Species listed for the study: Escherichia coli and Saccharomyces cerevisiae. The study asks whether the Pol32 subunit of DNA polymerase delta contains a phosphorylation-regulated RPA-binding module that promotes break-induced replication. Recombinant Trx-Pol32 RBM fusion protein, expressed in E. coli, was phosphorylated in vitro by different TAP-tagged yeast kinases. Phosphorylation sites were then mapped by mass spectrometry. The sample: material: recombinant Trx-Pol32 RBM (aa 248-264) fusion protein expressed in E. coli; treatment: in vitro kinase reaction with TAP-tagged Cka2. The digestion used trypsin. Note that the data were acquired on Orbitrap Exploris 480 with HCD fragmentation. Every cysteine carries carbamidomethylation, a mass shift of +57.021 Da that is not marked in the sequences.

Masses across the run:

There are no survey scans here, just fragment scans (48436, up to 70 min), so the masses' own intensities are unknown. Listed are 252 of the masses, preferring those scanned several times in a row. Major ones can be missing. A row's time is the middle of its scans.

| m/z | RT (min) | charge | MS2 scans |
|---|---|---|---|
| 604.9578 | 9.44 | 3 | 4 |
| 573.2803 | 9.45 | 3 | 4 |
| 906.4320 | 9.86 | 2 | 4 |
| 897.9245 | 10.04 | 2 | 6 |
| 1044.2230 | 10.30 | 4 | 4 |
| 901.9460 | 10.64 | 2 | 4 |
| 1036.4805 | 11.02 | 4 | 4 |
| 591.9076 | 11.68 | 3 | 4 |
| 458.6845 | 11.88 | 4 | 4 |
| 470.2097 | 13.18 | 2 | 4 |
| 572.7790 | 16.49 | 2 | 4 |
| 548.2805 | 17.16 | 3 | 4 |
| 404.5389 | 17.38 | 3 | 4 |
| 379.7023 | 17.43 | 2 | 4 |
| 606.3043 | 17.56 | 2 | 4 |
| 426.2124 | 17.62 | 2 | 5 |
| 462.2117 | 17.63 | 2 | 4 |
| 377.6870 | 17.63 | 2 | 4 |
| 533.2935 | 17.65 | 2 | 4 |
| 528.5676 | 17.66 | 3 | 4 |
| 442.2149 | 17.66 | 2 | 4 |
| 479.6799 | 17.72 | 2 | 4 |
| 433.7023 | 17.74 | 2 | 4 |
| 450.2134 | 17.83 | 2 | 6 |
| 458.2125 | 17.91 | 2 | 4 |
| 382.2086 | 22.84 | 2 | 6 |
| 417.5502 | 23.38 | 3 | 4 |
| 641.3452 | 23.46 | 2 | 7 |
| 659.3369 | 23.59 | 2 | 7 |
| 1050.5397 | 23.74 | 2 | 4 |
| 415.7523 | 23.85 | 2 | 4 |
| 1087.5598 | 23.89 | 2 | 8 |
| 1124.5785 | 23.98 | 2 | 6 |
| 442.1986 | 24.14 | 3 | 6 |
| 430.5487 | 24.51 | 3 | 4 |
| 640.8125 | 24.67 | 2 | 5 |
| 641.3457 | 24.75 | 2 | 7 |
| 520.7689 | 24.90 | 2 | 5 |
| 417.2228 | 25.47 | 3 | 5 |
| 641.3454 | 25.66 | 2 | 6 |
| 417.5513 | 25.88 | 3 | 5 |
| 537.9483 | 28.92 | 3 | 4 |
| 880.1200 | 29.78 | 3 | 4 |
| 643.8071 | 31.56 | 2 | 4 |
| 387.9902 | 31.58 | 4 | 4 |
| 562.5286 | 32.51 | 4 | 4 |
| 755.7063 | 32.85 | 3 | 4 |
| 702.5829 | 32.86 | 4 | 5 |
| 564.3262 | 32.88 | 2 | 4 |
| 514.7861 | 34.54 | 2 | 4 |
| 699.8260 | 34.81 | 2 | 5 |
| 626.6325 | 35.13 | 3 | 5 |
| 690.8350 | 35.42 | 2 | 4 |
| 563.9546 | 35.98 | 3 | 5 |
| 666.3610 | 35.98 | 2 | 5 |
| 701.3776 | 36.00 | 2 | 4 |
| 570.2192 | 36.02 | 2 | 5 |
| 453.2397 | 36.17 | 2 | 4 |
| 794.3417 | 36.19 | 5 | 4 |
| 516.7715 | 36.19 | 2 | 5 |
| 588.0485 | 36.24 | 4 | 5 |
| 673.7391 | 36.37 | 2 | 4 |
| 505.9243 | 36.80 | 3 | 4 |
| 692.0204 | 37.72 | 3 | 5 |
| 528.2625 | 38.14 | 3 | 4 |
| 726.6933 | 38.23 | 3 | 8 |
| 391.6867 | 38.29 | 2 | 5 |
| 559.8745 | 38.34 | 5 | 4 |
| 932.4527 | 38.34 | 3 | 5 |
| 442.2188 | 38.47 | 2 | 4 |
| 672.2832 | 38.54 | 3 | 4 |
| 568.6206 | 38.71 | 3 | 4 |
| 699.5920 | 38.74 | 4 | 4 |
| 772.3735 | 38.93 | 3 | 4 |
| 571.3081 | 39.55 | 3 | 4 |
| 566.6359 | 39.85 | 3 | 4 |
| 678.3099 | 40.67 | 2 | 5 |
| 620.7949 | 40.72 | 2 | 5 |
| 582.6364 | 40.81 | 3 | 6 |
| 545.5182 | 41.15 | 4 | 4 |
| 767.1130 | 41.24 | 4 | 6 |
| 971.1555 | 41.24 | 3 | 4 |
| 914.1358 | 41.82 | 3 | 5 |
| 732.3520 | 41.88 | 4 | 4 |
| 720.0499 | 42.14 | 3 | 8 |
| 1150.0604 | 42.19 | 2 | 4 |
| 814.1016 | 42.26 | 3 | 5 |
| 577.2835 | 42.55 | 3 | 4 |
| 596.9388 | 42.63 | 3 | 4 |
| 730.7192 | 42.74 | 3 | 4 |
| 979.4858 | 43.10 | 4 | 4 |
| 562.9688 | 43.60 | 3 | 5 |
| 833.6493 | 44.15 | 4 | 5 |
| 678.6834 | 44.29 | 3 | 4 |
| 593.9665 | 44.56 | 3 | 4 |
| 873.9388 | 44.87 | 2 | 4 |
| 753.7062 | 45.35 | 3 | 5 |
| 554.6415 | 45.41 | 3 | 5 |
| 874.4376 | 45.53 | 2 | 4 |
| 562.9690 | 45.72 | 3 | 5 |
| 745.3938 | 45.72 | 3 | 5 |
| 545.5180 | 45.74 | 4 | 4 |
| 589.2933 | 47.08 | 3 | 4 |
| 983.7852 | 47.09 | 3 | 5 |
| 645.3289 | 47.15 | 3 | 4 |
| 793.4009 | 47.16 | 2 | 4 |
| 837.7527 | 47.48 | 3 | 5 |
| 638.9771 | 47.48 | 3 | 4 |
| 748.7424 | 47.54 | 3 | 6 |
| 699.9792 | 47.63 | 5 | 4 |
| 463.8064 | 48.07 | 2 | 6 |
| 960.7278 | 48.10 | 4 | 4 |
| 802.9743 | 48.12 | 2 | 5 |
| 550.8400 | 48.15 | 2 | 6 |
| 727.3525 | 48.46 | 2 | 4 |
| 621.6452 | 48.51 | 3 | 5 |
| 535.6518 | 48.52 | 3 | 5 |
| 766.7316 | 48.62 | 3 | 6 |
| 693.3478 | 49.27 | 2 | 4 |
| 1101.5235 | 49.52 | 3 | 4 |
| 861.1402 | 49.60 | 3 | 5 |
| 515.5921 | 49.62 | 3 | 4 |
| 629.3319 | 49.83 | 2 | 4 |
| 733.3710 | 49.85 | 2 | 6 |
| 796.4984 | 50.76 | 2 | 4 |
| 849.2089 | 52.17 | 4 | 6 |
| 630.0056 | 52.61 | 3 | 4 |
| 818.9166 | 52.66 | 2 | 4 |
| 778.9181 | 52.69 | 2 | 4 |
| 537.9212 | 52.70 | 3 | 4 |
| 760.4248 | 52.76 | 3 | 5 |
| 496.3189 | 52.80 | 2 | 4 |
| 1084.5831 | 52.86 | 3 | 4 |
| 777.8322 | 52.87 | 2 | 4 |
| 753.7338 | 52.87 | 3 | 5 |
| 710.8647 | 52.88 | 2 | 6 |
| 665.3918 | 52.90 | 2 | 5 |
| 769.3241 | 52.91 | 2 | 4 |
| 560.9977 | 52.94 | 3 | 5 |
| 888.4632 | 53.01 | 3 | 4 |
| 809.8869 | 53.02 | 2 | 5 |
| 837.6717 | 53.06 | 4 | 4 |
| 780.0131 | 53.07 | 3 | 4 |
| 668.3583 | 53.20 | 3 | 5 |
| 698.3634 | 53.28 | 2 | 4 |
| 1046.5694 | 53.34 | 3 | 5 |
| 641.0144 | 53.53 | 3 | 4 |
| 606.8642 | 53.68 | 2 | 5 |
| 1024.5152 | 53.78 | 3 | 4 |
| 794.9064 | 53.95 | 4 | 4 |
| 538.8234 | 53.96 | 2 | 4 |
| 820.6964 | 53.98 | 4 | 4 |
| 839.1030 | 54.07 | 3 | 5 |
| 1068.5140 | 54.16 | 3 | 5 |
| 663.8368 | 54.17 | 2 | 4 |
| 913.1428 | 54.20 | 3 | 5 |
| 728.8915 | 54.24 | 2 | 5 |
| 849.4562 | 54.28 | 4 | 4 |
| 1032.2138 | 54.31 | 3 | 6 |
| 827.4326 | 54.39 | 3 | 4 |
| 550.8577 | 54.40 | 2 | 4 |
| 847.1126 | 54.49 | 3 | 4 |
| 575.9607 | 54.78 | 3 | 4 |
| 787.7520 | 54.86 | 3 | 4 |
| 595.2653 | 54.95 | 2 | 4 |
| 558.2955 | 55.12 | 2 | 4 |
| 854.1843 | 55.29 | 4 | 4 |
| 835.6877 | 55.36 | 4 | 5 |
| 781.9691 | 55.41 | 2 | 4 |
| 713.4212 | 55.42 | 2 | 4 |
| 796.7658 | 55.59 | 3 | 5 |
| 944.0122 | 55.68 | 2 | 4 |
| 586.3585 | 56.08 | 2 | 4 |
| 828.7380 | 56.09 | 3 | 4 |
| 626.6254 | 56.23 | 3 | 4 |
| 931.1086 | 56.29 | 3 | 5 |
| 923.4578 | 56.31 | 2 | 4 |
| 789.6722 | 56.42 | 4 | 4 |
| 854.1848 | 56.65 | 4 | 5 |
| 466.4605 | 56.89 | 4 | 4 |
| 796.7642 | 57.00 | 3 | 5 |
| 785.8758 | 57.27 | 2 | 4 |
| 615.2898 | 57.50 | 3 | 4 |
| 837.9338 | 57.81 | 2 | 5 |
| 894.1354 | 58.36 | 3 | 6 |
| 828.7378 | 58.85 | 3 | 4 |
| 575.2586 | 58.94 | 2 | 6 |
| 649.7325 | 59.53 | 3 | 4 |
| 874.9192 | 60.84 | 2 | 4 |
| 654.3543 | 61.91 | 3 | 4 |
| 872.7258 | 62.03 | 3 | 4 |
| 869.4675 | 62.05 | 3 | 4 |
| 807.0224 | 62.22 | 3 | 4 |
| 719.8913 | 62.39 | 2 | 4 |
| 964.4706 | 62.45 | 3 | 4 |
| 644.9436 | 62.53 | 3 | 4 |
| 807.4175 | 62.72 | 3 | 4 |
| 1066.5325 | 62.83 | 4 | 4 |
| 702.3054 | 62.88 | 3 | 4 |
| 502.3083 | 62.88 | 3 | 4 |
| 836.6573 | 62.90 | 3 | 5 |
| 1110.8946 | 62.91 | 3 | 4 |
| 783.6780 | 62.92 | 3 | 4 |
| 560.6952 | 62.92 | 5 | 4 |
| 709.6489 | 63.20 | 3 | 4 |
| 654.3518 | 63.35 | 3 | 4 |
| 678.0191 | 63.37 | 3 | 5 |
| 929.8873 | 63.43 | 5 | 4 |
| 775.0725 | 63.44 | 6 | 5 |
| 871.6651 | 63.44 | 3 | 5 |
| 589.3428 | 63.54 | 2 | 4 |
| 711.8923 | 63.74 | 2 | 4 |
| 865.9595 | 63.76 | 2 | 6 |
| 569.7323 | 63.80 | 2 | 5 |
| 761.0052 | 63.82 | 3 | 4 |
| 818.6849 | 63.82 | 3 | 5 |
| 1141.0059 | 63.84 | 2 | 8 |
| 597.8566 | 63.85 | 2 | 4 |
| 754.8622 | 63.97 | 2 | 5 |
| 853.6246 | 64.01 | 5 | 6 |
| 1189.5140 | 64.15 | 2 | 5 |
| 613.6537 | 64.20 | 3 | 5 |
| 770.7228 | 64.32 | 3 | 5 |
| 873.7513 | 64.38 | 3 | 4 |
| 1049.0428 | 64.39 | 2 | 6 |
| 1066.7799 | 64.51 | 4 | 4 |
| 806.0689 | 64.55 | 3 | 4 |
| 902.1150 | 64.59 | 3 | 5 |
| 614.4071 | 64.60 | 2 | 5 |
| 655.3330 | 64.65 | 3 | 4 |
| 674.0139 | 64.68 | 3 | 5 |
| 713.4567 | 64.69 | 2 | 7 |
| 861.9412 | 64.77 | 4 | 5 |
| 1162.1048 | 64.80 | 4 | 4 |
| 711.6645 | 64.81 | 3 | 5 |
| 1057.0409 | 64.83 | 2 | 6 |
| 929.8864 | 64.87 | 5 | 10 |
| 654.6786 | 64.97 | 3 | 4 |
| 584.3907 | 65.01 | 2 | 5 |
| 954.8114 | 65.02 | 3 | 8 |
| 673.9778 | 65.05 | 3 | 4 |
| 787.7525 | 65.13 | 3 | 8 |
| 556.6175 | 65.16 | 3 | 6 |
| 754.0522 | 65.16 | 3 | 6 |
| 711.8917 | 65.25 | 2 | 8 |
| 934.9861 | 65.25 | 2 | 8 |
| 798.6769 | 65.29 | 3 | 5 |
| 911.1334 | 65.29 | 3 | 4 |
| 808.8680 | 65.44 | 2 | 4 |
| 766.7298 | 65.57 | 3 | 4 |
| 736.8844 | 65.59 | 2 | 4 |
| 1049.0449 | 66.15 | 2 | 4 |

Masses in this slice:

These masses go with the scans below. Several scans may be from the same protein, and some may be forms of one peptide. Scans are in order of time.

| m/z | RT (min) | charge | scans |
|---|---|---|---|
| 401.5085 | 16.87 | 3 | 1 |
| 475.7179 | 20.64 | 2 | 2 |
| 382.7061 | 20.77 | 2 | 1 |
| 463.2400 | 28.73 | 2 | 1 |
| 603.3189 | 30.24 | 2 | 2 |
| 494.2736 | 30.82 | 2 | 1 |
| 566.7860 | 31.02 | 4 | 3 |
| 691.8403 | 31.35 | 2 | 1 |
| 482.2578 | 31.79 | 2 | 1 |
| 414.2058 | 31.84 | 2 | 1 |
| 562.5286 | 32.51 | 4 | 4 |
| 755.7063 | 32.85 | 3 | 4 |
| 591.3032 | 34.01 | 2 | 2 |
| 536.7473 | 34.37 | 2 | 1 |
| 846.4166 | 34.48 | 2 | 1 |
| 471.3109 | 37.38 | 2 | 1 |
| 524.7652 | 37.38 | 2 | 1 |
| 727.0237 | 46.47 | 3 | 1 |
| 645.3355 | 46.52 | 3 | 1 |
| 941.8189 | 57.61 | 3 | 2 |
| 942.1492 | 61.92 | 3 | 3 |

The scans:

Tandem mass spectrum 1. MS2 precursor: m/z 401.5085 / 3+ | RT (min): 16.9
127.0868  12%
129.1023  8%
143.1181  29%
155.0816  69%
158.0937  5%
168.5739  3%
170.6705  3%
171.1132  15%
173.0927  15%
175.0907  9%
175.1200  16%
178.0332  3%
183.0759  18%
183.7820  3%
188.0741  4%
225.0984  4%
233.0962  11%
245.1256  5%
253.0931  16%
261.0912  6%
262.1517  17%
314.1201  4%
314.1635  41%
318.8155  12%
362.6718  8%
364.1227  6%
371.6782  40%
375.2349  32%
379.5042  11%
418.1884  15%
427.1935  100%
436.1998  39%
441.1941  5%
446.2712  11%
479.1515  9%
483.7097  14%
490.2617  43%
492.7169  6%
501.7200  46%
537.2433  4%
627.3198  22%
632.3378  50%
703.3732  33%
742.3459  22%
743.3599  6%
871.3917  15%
Identified fragments:
y1 175.1200
y2 262.1517
y3 375.2349
y4 490.2617
y5 627.3198
y5^2 314.1635
y6 742.3459
y6^2 371.6782
y7 871.3917
y7^2 436.1998
y8^2 501.7200
y9^2 537.2433
y1-NH3 158.0937
y2-NH3 245.1256
y6-H2O^2 362.6718
y7-H2O^2 427.1935
y8-H2O^2 492.7169
b2-H2O 183.0759
b3-H2O 314.1201
a2 173.0927
internal DH-CO 225.0984
internal ME-CO 233.0962
internal DH 253.0931
internal ME 261.0912
Assignment: EAMEDHDLSR
Estimated confidence: 0.99

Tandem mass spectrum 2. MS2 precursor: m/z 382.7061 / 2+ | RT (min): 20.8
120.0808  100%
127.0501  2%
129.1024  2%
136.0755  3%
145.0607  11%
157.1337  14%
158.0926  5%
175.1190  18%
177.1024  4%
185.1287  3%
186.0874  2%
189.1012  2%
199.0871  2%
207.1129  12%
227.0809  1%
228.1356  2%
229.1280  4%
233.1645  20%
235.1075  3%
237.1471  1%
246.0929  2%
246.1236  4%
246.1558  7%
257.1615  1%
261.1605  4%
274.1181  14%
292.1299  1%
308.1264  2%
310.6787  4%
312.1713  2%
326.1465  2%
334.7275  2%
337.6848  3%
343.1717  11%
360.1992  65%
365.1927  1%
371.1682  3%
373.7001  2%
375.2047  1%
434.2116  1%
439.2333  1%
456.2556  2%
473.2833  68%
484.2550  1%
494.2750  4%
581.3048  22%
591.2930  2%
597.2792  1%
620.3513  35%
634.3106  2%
Identified fragments:
y1 175.1190
y2 246.1558
y3 360.1992
y4 473.2833
y4^2 237.1471
y5 620.3513
y5^2 310.6787
b2 145.0607
b3 292.1299
y1-NH3 158.0926
y2-NH3 229.1280
y3-NH3 343.1717
y4-NH3 456.2556
b2-H2O 127.0501
b3-H2O 274.1181
p-H2O^2 373.7001
internal NA 186.0874
internal SF-CO 207.1129
internal IN 228.1356
internal FI-CO 233.1645
internal SF 235.1075
internal FI 261.1605
internal FIN 375.2047
immonium F 120.0808
Assignment: GSFINAR
Estimated confidence: 0.98

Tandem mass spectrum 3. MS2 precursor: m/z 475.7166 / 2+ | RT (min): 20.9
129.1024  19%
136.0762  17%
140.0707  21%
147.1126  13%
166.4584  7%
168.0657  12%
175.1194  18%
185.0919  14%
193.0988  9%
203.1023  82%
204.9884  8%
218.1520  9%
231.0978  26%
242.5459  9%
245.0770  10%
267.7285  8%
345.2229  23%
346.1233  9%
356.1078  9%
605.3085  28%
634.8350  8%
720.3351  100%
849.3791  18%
Identified fragments:
y1 175.1194
y3 345.2229
y5 605.3085
y6 720.3351
y7 849.3791
b2 231.0978
b3 346.1233
a2 203.1023
internal ED 245.0770
Assignment: TEDEMGLR
Estimated confidence: 0.99

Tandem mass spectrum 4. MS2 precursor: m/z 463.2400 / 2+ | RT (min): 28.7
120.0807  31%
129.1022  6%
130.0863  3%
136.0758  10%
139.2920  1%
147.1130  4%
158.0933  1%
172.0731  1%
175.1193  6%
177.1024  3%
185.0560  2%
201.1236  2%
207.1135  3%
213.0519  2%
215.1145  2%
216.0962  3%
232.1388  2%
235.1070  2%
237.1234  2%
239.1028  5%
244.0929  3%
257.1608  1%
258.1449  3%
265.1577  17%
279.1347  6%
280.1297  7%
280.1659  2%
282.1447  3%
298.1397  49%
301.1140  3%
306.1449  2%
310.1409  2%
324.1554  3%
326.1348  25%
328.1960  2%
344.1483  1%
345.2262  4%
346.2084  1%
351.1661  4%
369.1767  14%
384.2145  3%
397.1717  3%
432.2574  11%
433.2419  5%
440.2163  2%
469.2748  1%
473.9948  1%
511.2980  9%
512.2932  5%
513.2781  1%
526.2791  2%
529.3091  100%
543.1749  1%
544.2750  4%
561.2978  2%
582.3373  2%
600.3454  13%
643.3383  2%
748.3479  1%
Identified fragments:
y1 175.1193
y2 232.1388
y3 345.2262
y4 432.2574
y5 529.3091
y5^2 265.1577
y6 600.3454
b2 213.0519
b3 326.1348
b4 397.1717
y1-NH3 158.0933
y2-NH3 215.1145
y3-NH3 328.1960
y5-H2O 511.2980
y6-H2O 582.3373
a2 185.0560
a3 298.1397
a4 369.1767
internal SL 201.1236
internal SLG 258.1449
Assignment: D[Dehydrated]DLAPSLGR
Estimated confidence: 0.45
Could also be: DD[Dehydrated]LAPSLGR, 0.45

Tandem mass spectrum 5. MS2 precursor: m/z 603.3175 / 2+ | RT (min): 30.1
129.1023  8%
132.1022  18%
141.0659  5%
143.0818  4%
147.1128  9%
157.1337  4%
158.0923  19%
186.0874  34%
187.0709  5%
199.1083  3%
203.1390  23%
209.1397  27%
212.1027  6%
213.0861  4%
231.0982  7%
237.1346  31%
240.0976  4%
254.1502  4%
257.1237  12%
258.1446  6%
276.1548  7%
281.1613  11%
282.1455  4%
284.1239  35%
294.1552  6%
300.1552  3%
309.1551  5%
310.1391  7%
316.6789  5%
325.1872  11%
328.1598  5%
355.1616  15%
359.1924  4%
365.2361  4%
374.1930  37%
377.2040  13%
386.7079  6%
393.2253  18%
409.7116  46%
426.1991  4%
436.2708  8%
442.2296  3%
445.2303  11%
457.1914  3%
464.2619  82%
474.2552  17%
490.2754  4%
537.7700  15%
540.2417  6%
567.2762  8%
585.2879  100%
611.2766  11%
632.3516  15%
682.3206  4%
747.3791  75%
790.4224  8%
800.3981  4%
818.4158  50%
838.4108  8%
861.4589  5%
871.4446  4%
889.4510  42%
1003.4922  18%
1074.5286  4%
Identified fragments:
y1 132.1022
y2 203.1390
b2 237.1346
b3 294.1552
b4 393.2253
b5 464.2619
b6^2 281.1613
b7 632.3516
b7^2 316.6789
b8 747.3791
b8^2 374.1930
b9 818.4158
b9^2 409.7116
b10 889.4510
b10^2 445.2303
b11 1003.4922
b12 1074.5286
b12^2 537.7700
y3-NH3 300.1552
y5-NH3 442.2296
b9-H2O 800.3981
b10-H2O 871.4446
a2 209.1397
a9 790.4224
a10 861.4589
internal AA 143.0818
internal AN-CO 158.0923
internal AN 186.0874
internal AD 187.0709
internal AAN 257.1237
internal PAD 284.1239
internal GVAP 325.1872
internal AANA 328.1598
internal APAD 355.1616
internal PADAA 426.1991
internal PADAAN 540.2417
Assignment: HVGVAPADAANAL
Estimated confidence: 0.99

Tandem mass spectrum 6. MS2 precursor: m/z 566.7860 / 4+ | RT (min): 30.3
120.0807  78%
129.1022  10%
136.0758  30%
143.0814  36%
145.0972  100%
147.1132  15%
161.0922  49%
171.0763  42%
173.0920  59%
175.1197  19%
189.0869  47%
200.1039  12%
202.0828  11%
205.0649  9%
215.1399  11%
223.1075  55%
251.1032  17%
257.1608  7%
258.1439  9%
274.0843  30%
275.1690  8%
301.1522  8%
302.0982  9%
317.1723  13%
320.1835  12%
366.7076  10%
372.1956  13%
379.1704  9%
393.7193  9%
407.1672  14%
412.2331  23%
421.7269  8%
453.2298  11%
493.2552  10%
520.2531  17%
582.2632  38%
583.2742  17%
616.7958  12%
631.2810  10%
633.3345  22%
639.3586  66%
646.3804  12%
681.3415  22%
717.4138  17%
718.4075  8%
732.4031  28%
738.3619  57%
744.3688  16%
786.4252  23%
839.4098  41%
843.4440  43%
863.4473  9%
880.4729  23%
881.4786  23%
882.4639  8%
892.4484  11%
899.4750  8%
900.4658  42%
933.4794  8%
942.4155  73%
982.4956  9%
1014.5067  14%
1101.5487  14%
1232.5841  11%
Identified fragments:
y1 147.1132
y2 275.1690
y3 412.2331
y6 639.3586
y6^2 320.1835
y7 786.4252
y7^2 393.7193
y8 843.4440
y9 900.4658
y10 1014.5067
y11 1101.5487
y12 1232.5841
y12^2 616.7958
y19^2 982.4956
b2 173.0920
b3 301.1522
b9 933.4794
y1-H2O 129.1022
y2-H2O 257.1608
y2-NH3 258.1439
a2 145.0972
internal PGDH 407.1672
internal PGDHI 520.2531
internal PGDHIL 633.3345
immonium F 120.0807
Assignment: TAQPGDHILVMSNGGFGGIHQK
Estimated confidence: 0.99

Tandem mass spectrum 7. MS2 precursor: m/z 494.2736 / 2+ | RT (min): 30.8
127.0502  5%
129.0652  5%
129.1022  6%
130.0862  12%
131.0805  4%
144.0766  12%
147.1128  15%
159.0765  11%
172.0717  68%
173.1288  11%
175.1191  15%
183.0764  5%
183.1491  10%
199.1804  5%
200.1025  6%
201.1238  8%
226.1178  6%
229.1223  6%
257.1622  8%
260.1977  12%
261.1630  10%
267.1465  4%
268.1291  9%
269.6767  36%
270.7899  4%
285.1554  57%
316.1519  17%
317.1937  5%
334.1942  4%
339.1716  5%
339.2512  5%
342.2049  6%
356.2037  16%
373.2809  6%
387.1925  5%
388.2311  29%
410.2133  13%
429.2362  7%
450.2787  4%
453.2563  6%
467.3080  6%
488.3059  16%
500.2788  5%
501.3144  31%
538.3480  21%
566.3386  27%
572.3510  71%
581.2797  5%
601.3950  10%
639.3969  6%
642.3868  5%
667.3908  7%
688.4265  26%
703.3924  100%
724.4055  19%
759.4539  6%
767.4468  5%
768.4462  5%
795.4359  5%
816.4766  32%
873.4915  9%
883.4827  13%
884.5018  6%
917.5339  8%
Identified fragments:
y1 175.1191
y3 317.1937
y4 388.2311
y5 501.3144
y6 572.3510
y7 703.3924
y8 816.4766
y9 873.4915
b2 172.0717
b3 285.1554
b3-H2O 267.1465
b3-NH3 268.1291
a2 144.0766
a3 257.1622
Assignment: NGLMAIAAAR
Estimated confidence: 0.99

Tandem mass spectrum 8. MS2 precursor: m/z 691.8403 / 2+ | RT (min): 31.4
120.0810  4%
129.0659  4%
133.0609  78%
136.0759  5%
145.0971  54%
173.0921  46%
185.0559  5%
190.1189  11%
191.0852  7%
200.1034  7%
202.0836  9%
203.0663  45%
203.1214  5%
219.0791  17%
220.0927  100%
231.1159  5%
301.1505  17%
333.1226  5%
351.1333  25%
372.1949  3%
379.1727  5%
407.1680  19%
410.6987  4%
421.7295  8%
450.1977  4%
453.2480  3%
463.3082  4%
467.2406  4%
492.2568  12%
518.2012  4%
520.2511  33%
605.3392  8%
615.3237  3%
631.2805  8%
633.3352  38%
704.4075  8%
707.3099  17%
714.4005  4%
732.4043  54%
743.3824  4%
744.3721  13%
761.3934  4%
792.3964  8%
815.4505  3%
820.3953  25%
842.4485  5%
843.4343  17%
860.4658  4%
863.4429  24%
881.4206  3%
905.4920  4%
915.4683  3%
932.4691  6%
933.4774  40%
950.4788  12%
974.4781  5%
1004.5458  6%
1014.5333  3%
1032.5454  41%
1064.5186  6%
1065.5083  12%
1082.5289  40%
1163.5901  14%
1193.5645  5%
Compared with scan 6, the neutral mass is about 881.45 Da lighter. The peaks in common include that scan's b2, b3 and b9. Moved by the same mass: that scan's y10 to 133.0609 (y1 here), y11 to 220.0927 (y2 here), y12 to 351.1333 (y3 here).
Identified fragments:
y1 133.0609
y2 220.0927
y3 351.1333
y4 450.1977
y10 1082.5289
b2 173.0921
b3 301.1505
b7 707.3099
b8 820.3953
b8^2 410.6987
b9 933.4774
b9^2 467.2406
b10 1032.5454
b11 1163.5901
y2-H2O 202.0836
y2-NH3 203.0663
y3-H2O 333.1226
y10-H2O 1064.5186
y10-NH3 1065.5083
y11-NH3 1193.5645
b9-H2O 915.4683
b10-H2O 1014.5333
a2 145.0971
a8 792.3964
a10 1004.5458
internal MS-CO 191.0852
internal AQ 200.1034
internal VM-CO 203.1214
internal MS 219.0791
internal VM 231.1159
internal PGDH 407.1680
internal PGDHI 520.2511
internal PGDHIL 633.3352
Assignment: TAQPGDHILVMSN
Estimated confidence: 0.99

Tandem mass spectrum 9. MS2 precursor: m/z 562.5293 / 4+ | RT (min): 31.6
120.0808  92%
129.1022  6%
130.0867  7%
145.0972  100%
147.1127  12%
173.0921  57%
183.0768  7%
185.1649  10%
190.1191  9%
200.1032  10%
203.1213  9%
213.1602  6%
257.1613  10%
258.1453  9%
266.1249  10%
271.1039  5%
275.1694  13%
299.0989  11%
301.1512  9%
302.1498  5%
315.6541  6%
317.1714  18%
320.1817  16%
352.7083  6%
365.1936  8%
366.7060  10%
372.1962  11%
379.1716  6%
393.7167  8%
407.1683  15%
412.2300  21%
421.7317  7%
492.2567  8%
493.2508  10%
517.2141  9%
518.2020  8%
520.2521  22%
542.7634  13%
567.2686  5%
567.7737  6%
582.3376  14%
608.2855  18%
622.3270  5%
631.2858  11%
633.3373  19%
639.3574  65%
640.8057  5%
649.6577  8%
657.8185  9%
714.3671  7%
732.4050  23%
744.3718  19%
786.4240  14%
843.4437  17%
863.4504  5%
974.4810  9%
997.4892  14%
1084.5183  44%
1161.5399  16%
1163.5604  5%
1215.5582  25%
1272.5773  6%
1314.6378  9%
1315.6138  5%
Relative to scan 6, the neutral mass is about 17.03 Da lighter. The peaks in common include scan 6's y1, y2, y3, y6, y6^2, y7, y7^2 and y8. Moved by the same mass, divided by the ion's charge: scan 6's y10 to 997.4892, y11 to 1084.5183, y12 to 1215.5582, y12^2 to 608.2855.
Identified fragments:
y1 147.1127
y2 275.1694
y3 412.2300
y5 582.3376
y6 639.3574
y6^2 320.1817
y7 786.4240
y7^2 393.7167
y8 843.4437
y10 997.4892
y11 1084.5183
y11^2 542.7634
y12 1215.5582
y12^2 608.2855
y13 1314.6378
y13^2 657.8185
y14^2 714.3671
y19^3 649.6577
b2 173.0921
b3 301.1512
y1-H2O 129.1022
y1-NH3 130.0867
y2-H2O 257.1613
y2-NH3 258.1453
y6-NH3 622.3270
a2 145.0972
internal LV-CO 185.1649
internal AQ 200.1032
internal LV 213.1602
internal HQ 266.1249
internal SN[Ammonia-loss]GG 299.0989
internal GGIH 365.1936
internal PGDH 407.1683
internal PGDHI 520.2521
internal PGDHIL 633.3373
immonium F 120.0808
Assignment: TAQPGDHILVMSN[Ammonia-loss]GGFGGIHQK
Estimated confidence: 0.75

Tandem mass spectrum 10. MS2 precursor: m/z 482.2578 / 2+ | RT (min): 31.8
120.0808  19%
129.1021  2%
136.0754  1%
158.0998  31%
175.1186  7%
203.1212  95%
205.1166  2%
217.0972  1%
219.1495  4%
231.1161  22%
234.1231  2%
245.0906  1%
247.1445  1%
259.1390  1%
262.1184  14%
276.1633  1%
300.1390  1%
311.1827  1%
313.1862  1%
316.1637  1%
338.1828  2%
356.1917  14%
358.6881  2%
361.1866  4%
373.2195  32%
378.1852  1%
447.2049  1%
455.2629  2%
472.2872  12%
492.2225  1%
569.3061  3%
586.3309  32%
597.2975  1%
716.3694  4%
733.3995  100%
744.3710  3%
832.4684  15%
Identified fragments:
y1 175.1186
y2 276.1633
y3 373.2195
y4 472.2872
y5 586.3309
y6 733.3995
y7 832.4684
b2 231.1161
b3 378.1852
b4 492.2225
y2-NH3 259.1390
y3-NH3 356.1917
y4-NH3 455.2629
y5-NH3 569.3061
y6-NH3 716.3694
y6-NH3^2 358.6881
a2 203.1212
internal VF-CO 219.1495
internal FN-CO 234.1231
internal VF 247.1445
internal FN 262.1184
internal VFN 361.1866
immonium F 120.0808
Assignment: MVFNVPTR
Estimated confidence: 0.99

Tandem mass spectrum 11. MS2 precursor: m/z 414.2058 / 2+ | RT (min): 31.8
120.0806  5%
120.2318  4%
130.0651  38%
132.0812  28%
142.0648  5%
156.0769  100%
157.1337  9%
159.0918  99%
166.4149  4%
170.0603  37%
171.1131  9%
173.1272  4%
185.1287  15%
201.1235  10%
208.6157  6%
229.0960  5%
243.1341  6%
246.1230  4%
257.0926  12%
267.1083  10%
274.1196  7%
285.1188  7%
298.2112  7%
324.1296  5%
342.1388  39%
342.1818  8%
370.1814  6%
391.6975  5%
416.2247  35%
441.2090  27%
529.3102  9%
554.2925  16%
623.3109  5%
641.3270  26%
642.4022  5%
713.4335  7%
Identified fragments:
y1 156.0769
y2 285.1188
y3 342.1388
y4 441.2090
y5 554.2925
y6 641.3270
b2 274.1196
y2-H2O 267.1083
y3-H2O 324.1296
y6-H2O 623.3109
a2 246.1230
internal SL-CO 173.1272
internal SL 201.1235
immonium W 159.0918
Assignment: WSLVGEH
Estimated confidence: 0.99

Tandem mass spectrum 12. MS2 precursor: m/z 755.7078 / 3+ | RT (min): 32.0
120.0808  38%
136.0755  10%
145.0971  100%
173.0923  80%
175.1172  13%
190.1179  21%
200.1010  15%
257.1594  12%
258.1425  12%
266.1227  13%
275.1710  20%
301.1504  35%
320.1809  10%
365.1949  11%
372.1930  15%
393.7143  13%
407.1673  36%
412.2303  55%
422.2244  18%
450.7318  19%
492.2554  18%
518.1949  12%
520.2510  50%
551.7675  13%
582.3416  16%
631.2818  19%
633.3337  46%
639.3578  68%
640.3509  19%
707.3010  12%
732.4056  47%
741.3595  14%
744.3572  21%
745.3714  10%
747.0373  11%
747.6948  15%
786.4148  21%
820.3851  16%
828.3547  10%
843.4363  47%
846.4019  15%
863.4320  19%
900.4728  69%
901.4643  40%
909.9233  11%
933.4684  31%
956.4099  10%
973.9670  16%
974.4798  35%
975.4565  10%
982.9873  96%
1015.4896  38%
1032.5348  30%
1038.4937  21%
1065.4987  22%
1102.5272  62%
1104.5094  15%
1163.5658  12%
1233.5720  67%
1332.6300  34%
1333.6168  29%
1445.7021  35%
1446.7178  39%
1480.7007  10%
Compared with scan 6, the neutral mass is about 0.99 Da heavier. Shared peaks include scan 6's y2, y3, y6, y6^2, y7, y7^2, y8 and y9. Shifted by that mass, divided by the ion's charge: that scan's y10 to 1015.4896, y11 to 1102.5272, y12 to 1233.5720, y19^2 to 982.9873.
Identified fragments:
y2 275.1710
y3 412.2303
y5 582.3416
y6 639.3578
y6^2 320.1809
y7 786.4148
y7^2 393.7143
y8 843.4363
y8^2 422.2244
y9 900.4728
y9^2 450.7318
y10 1015.4896
y11 1102.5272
y11^2 551.7675
y12 1233.5720
y13 1332.6300
y14 1445.7021
y19^2 982.9873
b2 173.0923
b3 301.1504
b7 707.3010
b8 820.3851
b9 933.4684
b10 1032.5348
b11 1163.5658
y2-H2O 257.1594
y2-NH3 258.1425
y19-H2O^2 973.9670
y19-NH3^2 974.4798
y20-NH3^2 1038.4937
a2 145.0971
internal AQ 200.1010
internal HQ 266.1227
internal PGDH 407.1673
internal PGDHI 520.2510
internal PGDHIL 633.3337
immonium F 120.0808
y14 M+1 1446.7178
Assignment: TAQPGDHILVMSN[Deamidated]GGFGGIHQK
Estimated confidence: 0.99

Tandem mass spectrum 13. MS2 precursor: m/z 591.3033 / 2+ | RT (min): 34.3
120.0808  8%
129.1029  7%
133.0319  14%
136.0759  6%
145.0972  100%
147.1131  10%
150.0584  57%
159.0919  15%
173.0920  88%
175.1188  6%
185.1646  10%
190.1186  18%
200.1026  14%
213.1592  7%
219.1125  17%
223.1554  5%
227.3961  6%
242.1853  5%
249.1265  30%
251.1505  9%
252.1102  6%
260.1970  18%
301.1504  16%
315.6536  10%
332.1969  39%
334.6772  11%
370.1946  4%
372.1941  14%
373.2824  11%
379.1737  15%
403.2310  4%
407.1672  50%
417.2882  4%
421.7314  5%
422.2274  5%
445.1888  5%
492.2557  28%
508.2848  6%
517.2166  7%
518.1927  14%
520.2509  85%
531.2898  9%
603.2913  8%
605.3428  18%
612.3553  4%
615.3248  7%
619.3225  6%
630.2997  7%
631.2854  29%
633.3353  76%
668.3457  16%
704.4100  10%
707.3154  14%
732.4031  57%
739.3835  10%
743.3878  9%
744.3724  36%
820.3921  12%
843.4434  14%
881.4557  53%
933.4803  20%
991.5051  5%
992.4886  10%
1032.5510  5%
Relative to scan 8, the neutral mass is about 201.07 Da lighter. The peaks in common include scan 8's b2, b3, b7, b8, b9 and b10. Shifted by that mass: scan 8's y3 to 150.0584 (y1 here), y4 to 249.1265 (y2 here), y10 to 881.4557 (y8 here).
Identified fragments:
y1 150.0584
y2 249.1265
y5 612.3553
y8 881.4557
b2 173.0920
b3 301.1504
b7 707.3154
b8 820.3921
b9 933.4803
b10 1032.5510
y9-H2O 991.5051
y9-NH3 992.4886
a2 145.0972
internal PGDH 407.1672
internal PGDHI 520.2509
internal PGDHIL 633.3353
Assignment: TAQPGDHILVM
Estimated confidence: 0.99

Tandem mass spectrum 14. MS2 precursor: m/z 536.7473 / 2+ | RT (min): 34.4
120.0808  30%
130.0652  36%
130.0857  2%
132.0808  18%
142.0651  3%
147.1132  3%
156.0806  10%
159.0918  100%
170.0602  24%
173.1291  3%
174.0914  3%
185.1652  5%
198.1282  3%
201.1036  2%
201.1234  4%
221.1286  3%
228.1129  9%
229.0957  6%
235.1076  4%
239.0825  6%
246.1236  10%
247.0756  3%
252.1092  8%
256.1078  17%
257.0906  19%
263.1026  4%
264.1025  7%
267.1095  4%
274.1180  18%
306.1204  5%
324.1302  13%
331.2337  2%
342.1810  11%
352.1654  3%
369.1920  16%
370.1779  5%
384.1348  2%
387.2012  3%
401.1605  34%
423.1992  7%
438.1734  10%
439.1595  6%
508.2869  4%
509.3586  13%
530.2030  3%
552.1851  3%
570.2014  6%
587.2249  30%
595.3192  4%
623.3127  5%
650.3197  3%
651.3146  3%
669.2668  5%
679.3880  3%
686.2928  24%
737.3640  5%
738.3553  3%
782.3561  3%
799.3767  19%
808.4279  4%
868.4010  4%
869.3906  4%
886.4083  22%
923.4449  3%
Against scan 11, this peptide measures about 245.08 Da heavier. Recurring here: scan 11's b2. Shifted by that mass: that scan's y1 to 401.1605 (y3 here), y2 to 530.2030 (y4 here), y3 to 587.2249 (y5 here), y4 to 686.2928 (y6 here), y5 to 799.3767 (y7 here).
Identified fragments:
y2 264.1025
y3 401.1605
y4 530.2030
y5 587.2249
y6 686.2928
y7 799.3767
y8 886.4083
b2 274.1180
b3 387.2012
b8 923.4449
y2-NH3 247.0756
y3-NH3 384.1348
y4-NH3^2 257.0906
y5-NH3 570.2014
y6-NH3 669.2668
y7-NH3 782.3561
y8-H2O 868.4010
y8-NH3 869.3906
b2-H2O 256.1078
b3-H2O 369.1920
a2 246.1236
internal SL-CO 173.1291
internal SL 201.1234
internal HN 252.1092
internal EH 267.1095
internal GEH-H2O 306.1204
internal GEH 324.1302
internal VGEH 423.1992
internal GEHN 438.1734
immonium W 159.0918
Assignment: WSLVGEHNM
Estimated confidence: 0.99

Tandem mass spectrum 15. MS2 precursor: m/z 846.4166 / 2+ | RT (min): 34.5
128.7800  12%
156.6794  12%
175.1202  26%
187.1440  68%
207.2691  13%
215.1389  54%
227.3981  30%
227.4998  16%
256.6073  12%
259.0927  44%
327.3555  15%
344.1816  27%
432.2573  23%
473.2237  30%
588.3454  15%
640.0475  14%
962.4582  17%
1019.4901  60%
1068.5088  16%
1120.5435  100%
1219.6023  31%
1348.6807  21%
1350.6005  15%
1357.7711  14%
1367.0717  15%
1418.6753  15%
Identified fragments:
y1 175.1202
y4 432.2573
y6 588.3454
y9 962.4582
y10 1019.4901
y11 1120.5435
y12 1219.6023
b2 215.1389
b3 344.1816
b4 473.2237
a2 187.1440
internal EE 259.0927
Assignment: TLEEVTGDQMGVTGVR
Estimated confidence: 0.99

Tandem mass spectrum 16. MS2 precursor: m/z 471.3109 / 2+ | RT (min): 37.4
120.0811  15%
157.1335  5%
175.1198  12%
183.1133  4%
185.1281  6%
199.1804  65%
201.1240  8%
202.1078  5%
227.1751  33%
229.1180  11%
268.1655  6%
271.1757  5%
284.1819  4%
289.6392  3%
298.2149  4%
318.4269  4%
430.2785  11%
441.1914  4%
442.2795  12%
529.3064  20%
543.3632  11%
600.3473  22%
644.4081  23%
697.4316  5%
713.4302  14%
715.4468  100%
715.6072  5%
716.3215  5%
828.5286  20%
Identified fragments:
y1 175.1198
y4 430.2785
y5 543.3632
y6 644.4081
y7 715.4468
y8 828.5286
b2 227.1751
b3 298.2149
y2-NH3 271.1757
y7-H2O 697.4316
a2 199.1804
internal LA-CO 157.1335
internal LA 185.1281
Assignment: ILATLAALR
Estimated confidence: 0.99

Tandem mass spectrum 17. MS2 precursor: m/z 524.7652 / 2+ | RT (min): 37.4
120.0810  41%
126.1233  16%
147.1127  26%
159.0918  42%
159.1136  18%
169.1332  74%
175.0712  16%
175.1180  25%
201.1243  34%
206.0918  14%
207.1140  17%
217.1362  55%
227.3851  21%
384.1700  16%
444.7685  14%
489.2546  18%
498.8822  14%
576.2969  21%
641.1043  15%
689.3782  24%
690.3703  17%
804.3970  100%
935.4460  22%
Identified fragments:
y1 175.1180
y3 489.2546
y4 576.2969
y5 689.3782
y6 804.3970
y7 935.4460
a2 217.1362
internal LS 201.1243
immonium W 159.0918
Assignment: LMDLSWQR
Estimated confidence: 0.99

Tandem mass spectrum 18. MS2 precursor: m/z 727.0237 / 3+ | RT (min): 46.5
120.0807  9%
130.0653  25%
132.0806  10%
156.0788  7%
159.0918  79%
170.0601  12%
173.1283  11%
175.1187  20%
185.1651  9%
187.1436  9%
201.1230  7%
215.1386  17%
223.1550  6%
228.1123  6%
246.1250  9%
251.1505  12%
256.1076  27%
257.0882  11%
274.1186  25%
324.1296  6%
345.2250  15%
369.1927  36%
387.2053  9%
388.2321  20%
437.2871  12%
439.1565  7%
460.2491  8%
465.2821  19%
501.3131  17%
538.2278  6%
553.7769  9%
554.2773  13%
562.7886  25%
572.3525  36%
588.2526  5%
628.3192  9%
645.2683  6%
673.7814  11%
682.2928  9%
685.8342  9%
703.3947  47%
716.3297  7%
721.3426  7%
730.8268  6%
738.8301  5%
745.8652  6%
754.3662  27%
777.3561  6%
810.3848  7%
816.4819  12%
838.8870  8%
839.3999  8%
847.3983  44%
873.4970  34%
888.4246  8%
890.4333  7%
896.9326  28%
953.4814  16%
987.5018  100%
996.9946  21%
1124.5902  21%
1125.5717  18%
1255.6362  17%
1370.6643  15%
Compared with scan 14, the neutral mass is about 1106.57 Da heavier. The peaks in common include scan 14's b2 and b3. Moved by the same mass: that scan's y2 to 1370.6643 (y13 here).
Identified fragments:
y1 175.1187
y4 388.2321
y5 501.3131
y6 572.3525
y7 703.3947
y8 816.4819
y9 873.4970
y11 1124.5902
y12 1255.6362
y12^2 628.3192
y13 1370.6643
y13^2 685.8342
y14^2 754.3662
y16^2 847.3983
y17^2 896.9326
y18^2 953.4814
y19^2 996.9946
b2 274.1186
b3 387.2053
b12^2 682.2928
b13^2 738.8301
y14-NH3^2 745.8652
y15-NH3^2 810.3848
y16-NH3^2 838.8870
y17-NH3^2 888.4246
b2-H2O 256.1076
b3-H2O 369.1927
b10-NH3^2 588.2526
b11-NH3^2 645.2683
b12-NH3^2 673.7814
a2 246.1250
p-NH3^3 721.3426
internal SL-CO 173.1283
internal SL 201.1230
internal GEH 324.1296
internal GEHN[Deamidated] 439.1565
immonium W 159.0918
Assignment: WSLVGEHN[Deamidated]MHNGLMAIAAAR
Estimated confidence: 0.75
Could also be: WSLVGEHNMHN[Deamidated]GLMAIAAAR, 0.20

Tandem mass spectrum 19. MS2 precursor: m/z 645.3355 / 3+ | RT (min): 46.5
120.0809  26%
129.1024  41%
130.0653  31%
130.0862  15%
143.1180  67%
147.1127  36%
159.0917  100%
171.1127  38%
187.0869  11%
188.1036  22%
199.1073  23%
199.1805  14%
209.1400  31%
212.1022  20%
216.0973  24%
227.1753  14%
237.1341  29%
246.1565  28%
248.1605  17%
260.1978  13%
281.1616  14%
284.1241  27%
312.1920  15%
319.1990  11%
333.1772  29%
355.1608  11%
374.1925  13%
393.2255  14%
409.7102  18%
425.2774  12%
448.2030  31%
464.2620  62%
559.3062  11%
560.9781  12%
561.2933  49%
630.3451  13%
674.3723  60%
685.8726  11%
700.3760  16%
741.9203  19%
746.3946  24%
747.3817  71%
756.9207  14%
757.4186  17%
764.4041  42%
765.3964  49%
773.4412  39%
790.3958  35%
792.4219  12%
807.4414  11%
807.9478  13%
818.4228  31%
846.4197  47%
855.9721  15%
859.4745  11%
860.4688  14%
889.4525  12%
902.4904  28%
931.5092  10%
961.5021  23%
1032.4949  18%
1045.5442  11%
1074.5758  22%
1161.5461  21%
Identified fragments:
y1 147.1127
y3 333.1772
y4 448.2030
y5 561.2933
y6 674.3723
y7 773.4412
y8 902.4904
b5 559.3062
b6 630.3451
b8 846.4197
b9 1032.4949
b10 1161.5461
y1-H2O 129.1024
y1-NH3 130.0862
a8 818.4228
immonium W 159.0917
Assignment: KLTTDASEWEVLLDGEK
Estimated confidence: 0.90

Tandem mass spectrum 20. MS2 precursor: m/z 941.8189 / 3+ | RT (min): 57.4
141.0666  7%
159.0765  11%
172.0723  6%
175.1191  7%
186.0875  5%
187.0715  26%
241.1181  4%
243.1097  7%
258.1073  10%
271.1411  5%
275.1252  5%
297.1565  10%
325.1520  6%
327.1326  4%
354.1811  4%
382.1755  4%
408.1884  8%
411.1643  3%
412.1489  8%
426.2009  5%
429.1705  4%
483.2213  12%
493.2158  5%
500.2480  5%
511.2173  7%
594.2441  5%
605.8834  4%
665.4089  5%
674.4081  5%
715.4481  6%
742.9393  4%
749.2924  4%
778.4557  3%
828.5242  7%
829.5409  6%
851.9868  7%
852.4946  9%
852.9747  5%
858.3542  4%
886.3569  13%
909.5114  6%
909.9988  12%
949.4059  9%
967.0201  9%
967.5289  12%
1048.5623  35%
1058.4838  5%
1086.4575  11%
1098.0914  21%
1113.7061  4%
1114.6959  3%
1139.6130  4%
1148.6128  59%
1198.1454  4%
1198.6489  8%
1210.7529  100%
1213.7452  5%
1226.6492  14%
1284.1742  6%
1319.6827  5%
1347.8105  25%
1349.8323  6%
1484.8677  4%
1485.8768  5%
Relative to scan 16, the neutral mass is about 1881.83 Da heavier. The peaks in common include scan 16's y1, y7 and y8.
Identified fragments:
y1 175.1191
y7 715.4481
y8 828.5242
y11 1113.7061
y12 1210.7529
y12^2 605.8834
y13 1347.8105
y13^2 674.4081
y14 1484.8677
y14^2 742.9393
y15^2 778.4557
y16^2 851.9868
y17^2 909.5114
y18^2 967.0201
y19^2 1048.5623
y20^2 1098.0914
y21^2 1148.6128
y22^2 1198.1454
y23^2 1226.6492
b2 187.0715
b3 258.1073
b5 429.1705
y13-H2O^2 665.4089
y21-H2O^2 1139.6130
b5-H2O 411.1643
b5-NH3 412.1489
b6-NH3 511.2173
a2 159.0765
internal NG 172.0723
internal AN 186.0875
internal ANG 243.1097
internal NGV 271.1411
internal HH 275.1252
y16^2 M+1 852.4946
y18^2 M+1 967.5289
y22^2 M+1 1198.6489
y14 M+1 1485.8768
Assignment: GEANGVTVYDDFAHHPTAILATLAALR
Estimated confidence: 0.99

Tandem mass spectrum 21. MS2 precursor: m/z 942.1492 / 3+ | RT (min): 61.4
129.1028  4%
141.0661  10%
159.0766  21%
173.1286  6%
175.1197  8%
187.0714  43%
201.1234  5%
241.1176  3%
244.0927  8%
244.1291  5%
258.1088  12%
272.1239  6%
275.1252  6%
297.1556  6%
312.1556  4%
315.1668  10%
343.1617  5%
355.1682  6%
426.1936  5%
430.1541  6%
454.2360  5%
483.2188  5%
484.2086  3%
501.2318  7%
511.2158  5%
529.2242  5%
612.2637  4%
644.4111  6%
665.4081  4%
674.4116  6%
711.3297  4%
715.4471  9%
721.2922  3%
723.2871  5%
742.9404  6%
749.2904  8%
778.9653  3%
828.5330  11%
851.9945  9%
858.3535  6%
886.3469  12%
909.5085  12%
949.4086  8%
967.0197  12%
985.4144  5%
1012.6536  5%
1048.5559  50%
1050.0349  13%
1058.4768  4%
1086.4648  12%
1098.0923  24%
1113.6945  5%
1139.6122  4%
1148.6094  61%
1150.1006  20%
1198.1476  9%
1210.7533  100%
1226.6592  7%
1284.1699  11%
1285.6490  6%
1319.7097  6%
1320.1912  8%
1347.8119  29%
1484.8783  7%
Relative to scan 20, the neutral mass is about 0.99 Da heavier. Recurring here: that scan's y16^2, y17^2, y18^2, y19^2, y20^2, y21^2, y22^2 and y23^2. Shifted by that mass: scan 20's b5 to 430.1541.
Identified fragments:
y1 175.1197
y6 644.4111
y7 715.4471
y8 828.5330
y10 1012.6536
y11 1113.6945
y12 1210.7533
y13 1347.8119
y13^2 674.4116
y14 1484.8783
y14^2 742.9404
y16^2 851.9945
y17^2 909.5085
y18^2 967.0197
y19^2 1048.5559
y20^2 1098.0923
y21^2 1148.6094
y22^2 1198.1476
y23^2 1226.6592
y24^2 1284.1699
b2 187.0714
b3 258.1088
b5 430.1541
b6 529.2242
y13-H2O^2 665.4081
y21-H2O^2 1139.6122
b6-H2O 511.2158
b7-H2O 612.2637
b8-H2O 711.3297
a2 159.0766
a6 501.2318
internal VT-CO 173.1286
internal VT 201.1234
internal AN[Deamidated]G 244.0927
internal N[Deamidated]GV 272.1239
internal HH 275.1252
internal AN[Deamidated]GV 343.1617
Assignment: GEAN[Deamidated]GVTVYDDFAHHPTAILATLAALR
Estimated confidence: 0.99

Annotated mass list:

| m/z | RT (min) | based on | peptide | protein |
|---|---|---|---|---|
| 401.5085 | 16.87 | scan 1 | EAMEDHDLSR | PRP43 |
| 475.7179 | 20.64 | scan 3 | TEDEMGLR | miaB |
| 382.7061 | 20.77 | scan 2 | GSFINAR | mpl |
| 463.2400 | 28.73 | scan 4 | D[Dehydrated]DLAPSLGR (site uncertain) | mpl |
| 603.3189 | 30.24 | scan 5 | HVGVAPADAANAL | mpl |
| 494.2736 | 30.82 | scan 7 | NGLMAIAAAR | mpl |
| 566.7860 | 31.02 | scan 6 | TAQPGDHILVMSNGGFGGIHQK | mpl |
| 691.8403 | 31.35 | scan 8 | TAQPGDHILVMSN | mpl |
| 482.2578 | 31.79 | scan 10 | MVFNVPTR | pepA |
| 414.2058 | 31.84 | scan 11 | WSLVGEH | mpl |
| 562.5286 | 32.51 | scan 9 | TAQPGDHILVMSN[Ammonia-loss]GGFGGIHQK (uncertain) | mpl, if the peptide is right |
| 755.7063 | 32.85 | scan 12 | TAQPGDHILVMSN[Deamidated]GGFGGIHQK | mpl |
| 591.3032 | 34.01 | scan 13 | TAQPGDHILVM | mpl |
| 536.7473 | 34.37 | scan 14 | WSLVGEHNM | mpl |
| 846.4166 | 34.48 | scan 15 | TLEEVTGDQMGVTGVR | trxB |
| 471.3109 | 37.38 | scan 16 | ILATLAALR | mpl |
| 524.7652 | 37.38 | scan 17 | LMDLSWQR | rssA |
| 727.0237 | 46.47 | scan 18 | WSLVGEHN[Deamidated]MHNGLMAIAAAR (site uncertain) | mpl |
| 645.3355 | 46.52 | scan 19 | KLTTDASEWEVLLDGEK | mpl |
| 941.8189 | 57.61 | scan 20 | GEANGVTVYDDFAHHPTAILATLAALR | mpl |
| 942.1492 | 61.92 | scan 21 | GEAN[Deamidated]GVTVYDDFAHHPTAILATLAALR | mpl |

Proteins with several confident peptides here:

- Scans 2, 4, 5, 6, 7, 8, 11, 12, 13, 14, 16, 18, 19, 20 and 21: 13 peptides of UDP-N-acetylmuramate--L-alanyl-gamma-D-glutamyl-meso-2,6-diaminoheptandioate ligase (mpl, P37773). These scans cover residues 251-267, 273-312, 319-345, 372-380 and 423-444 of its 457 residues. Scan 9 may belong here too.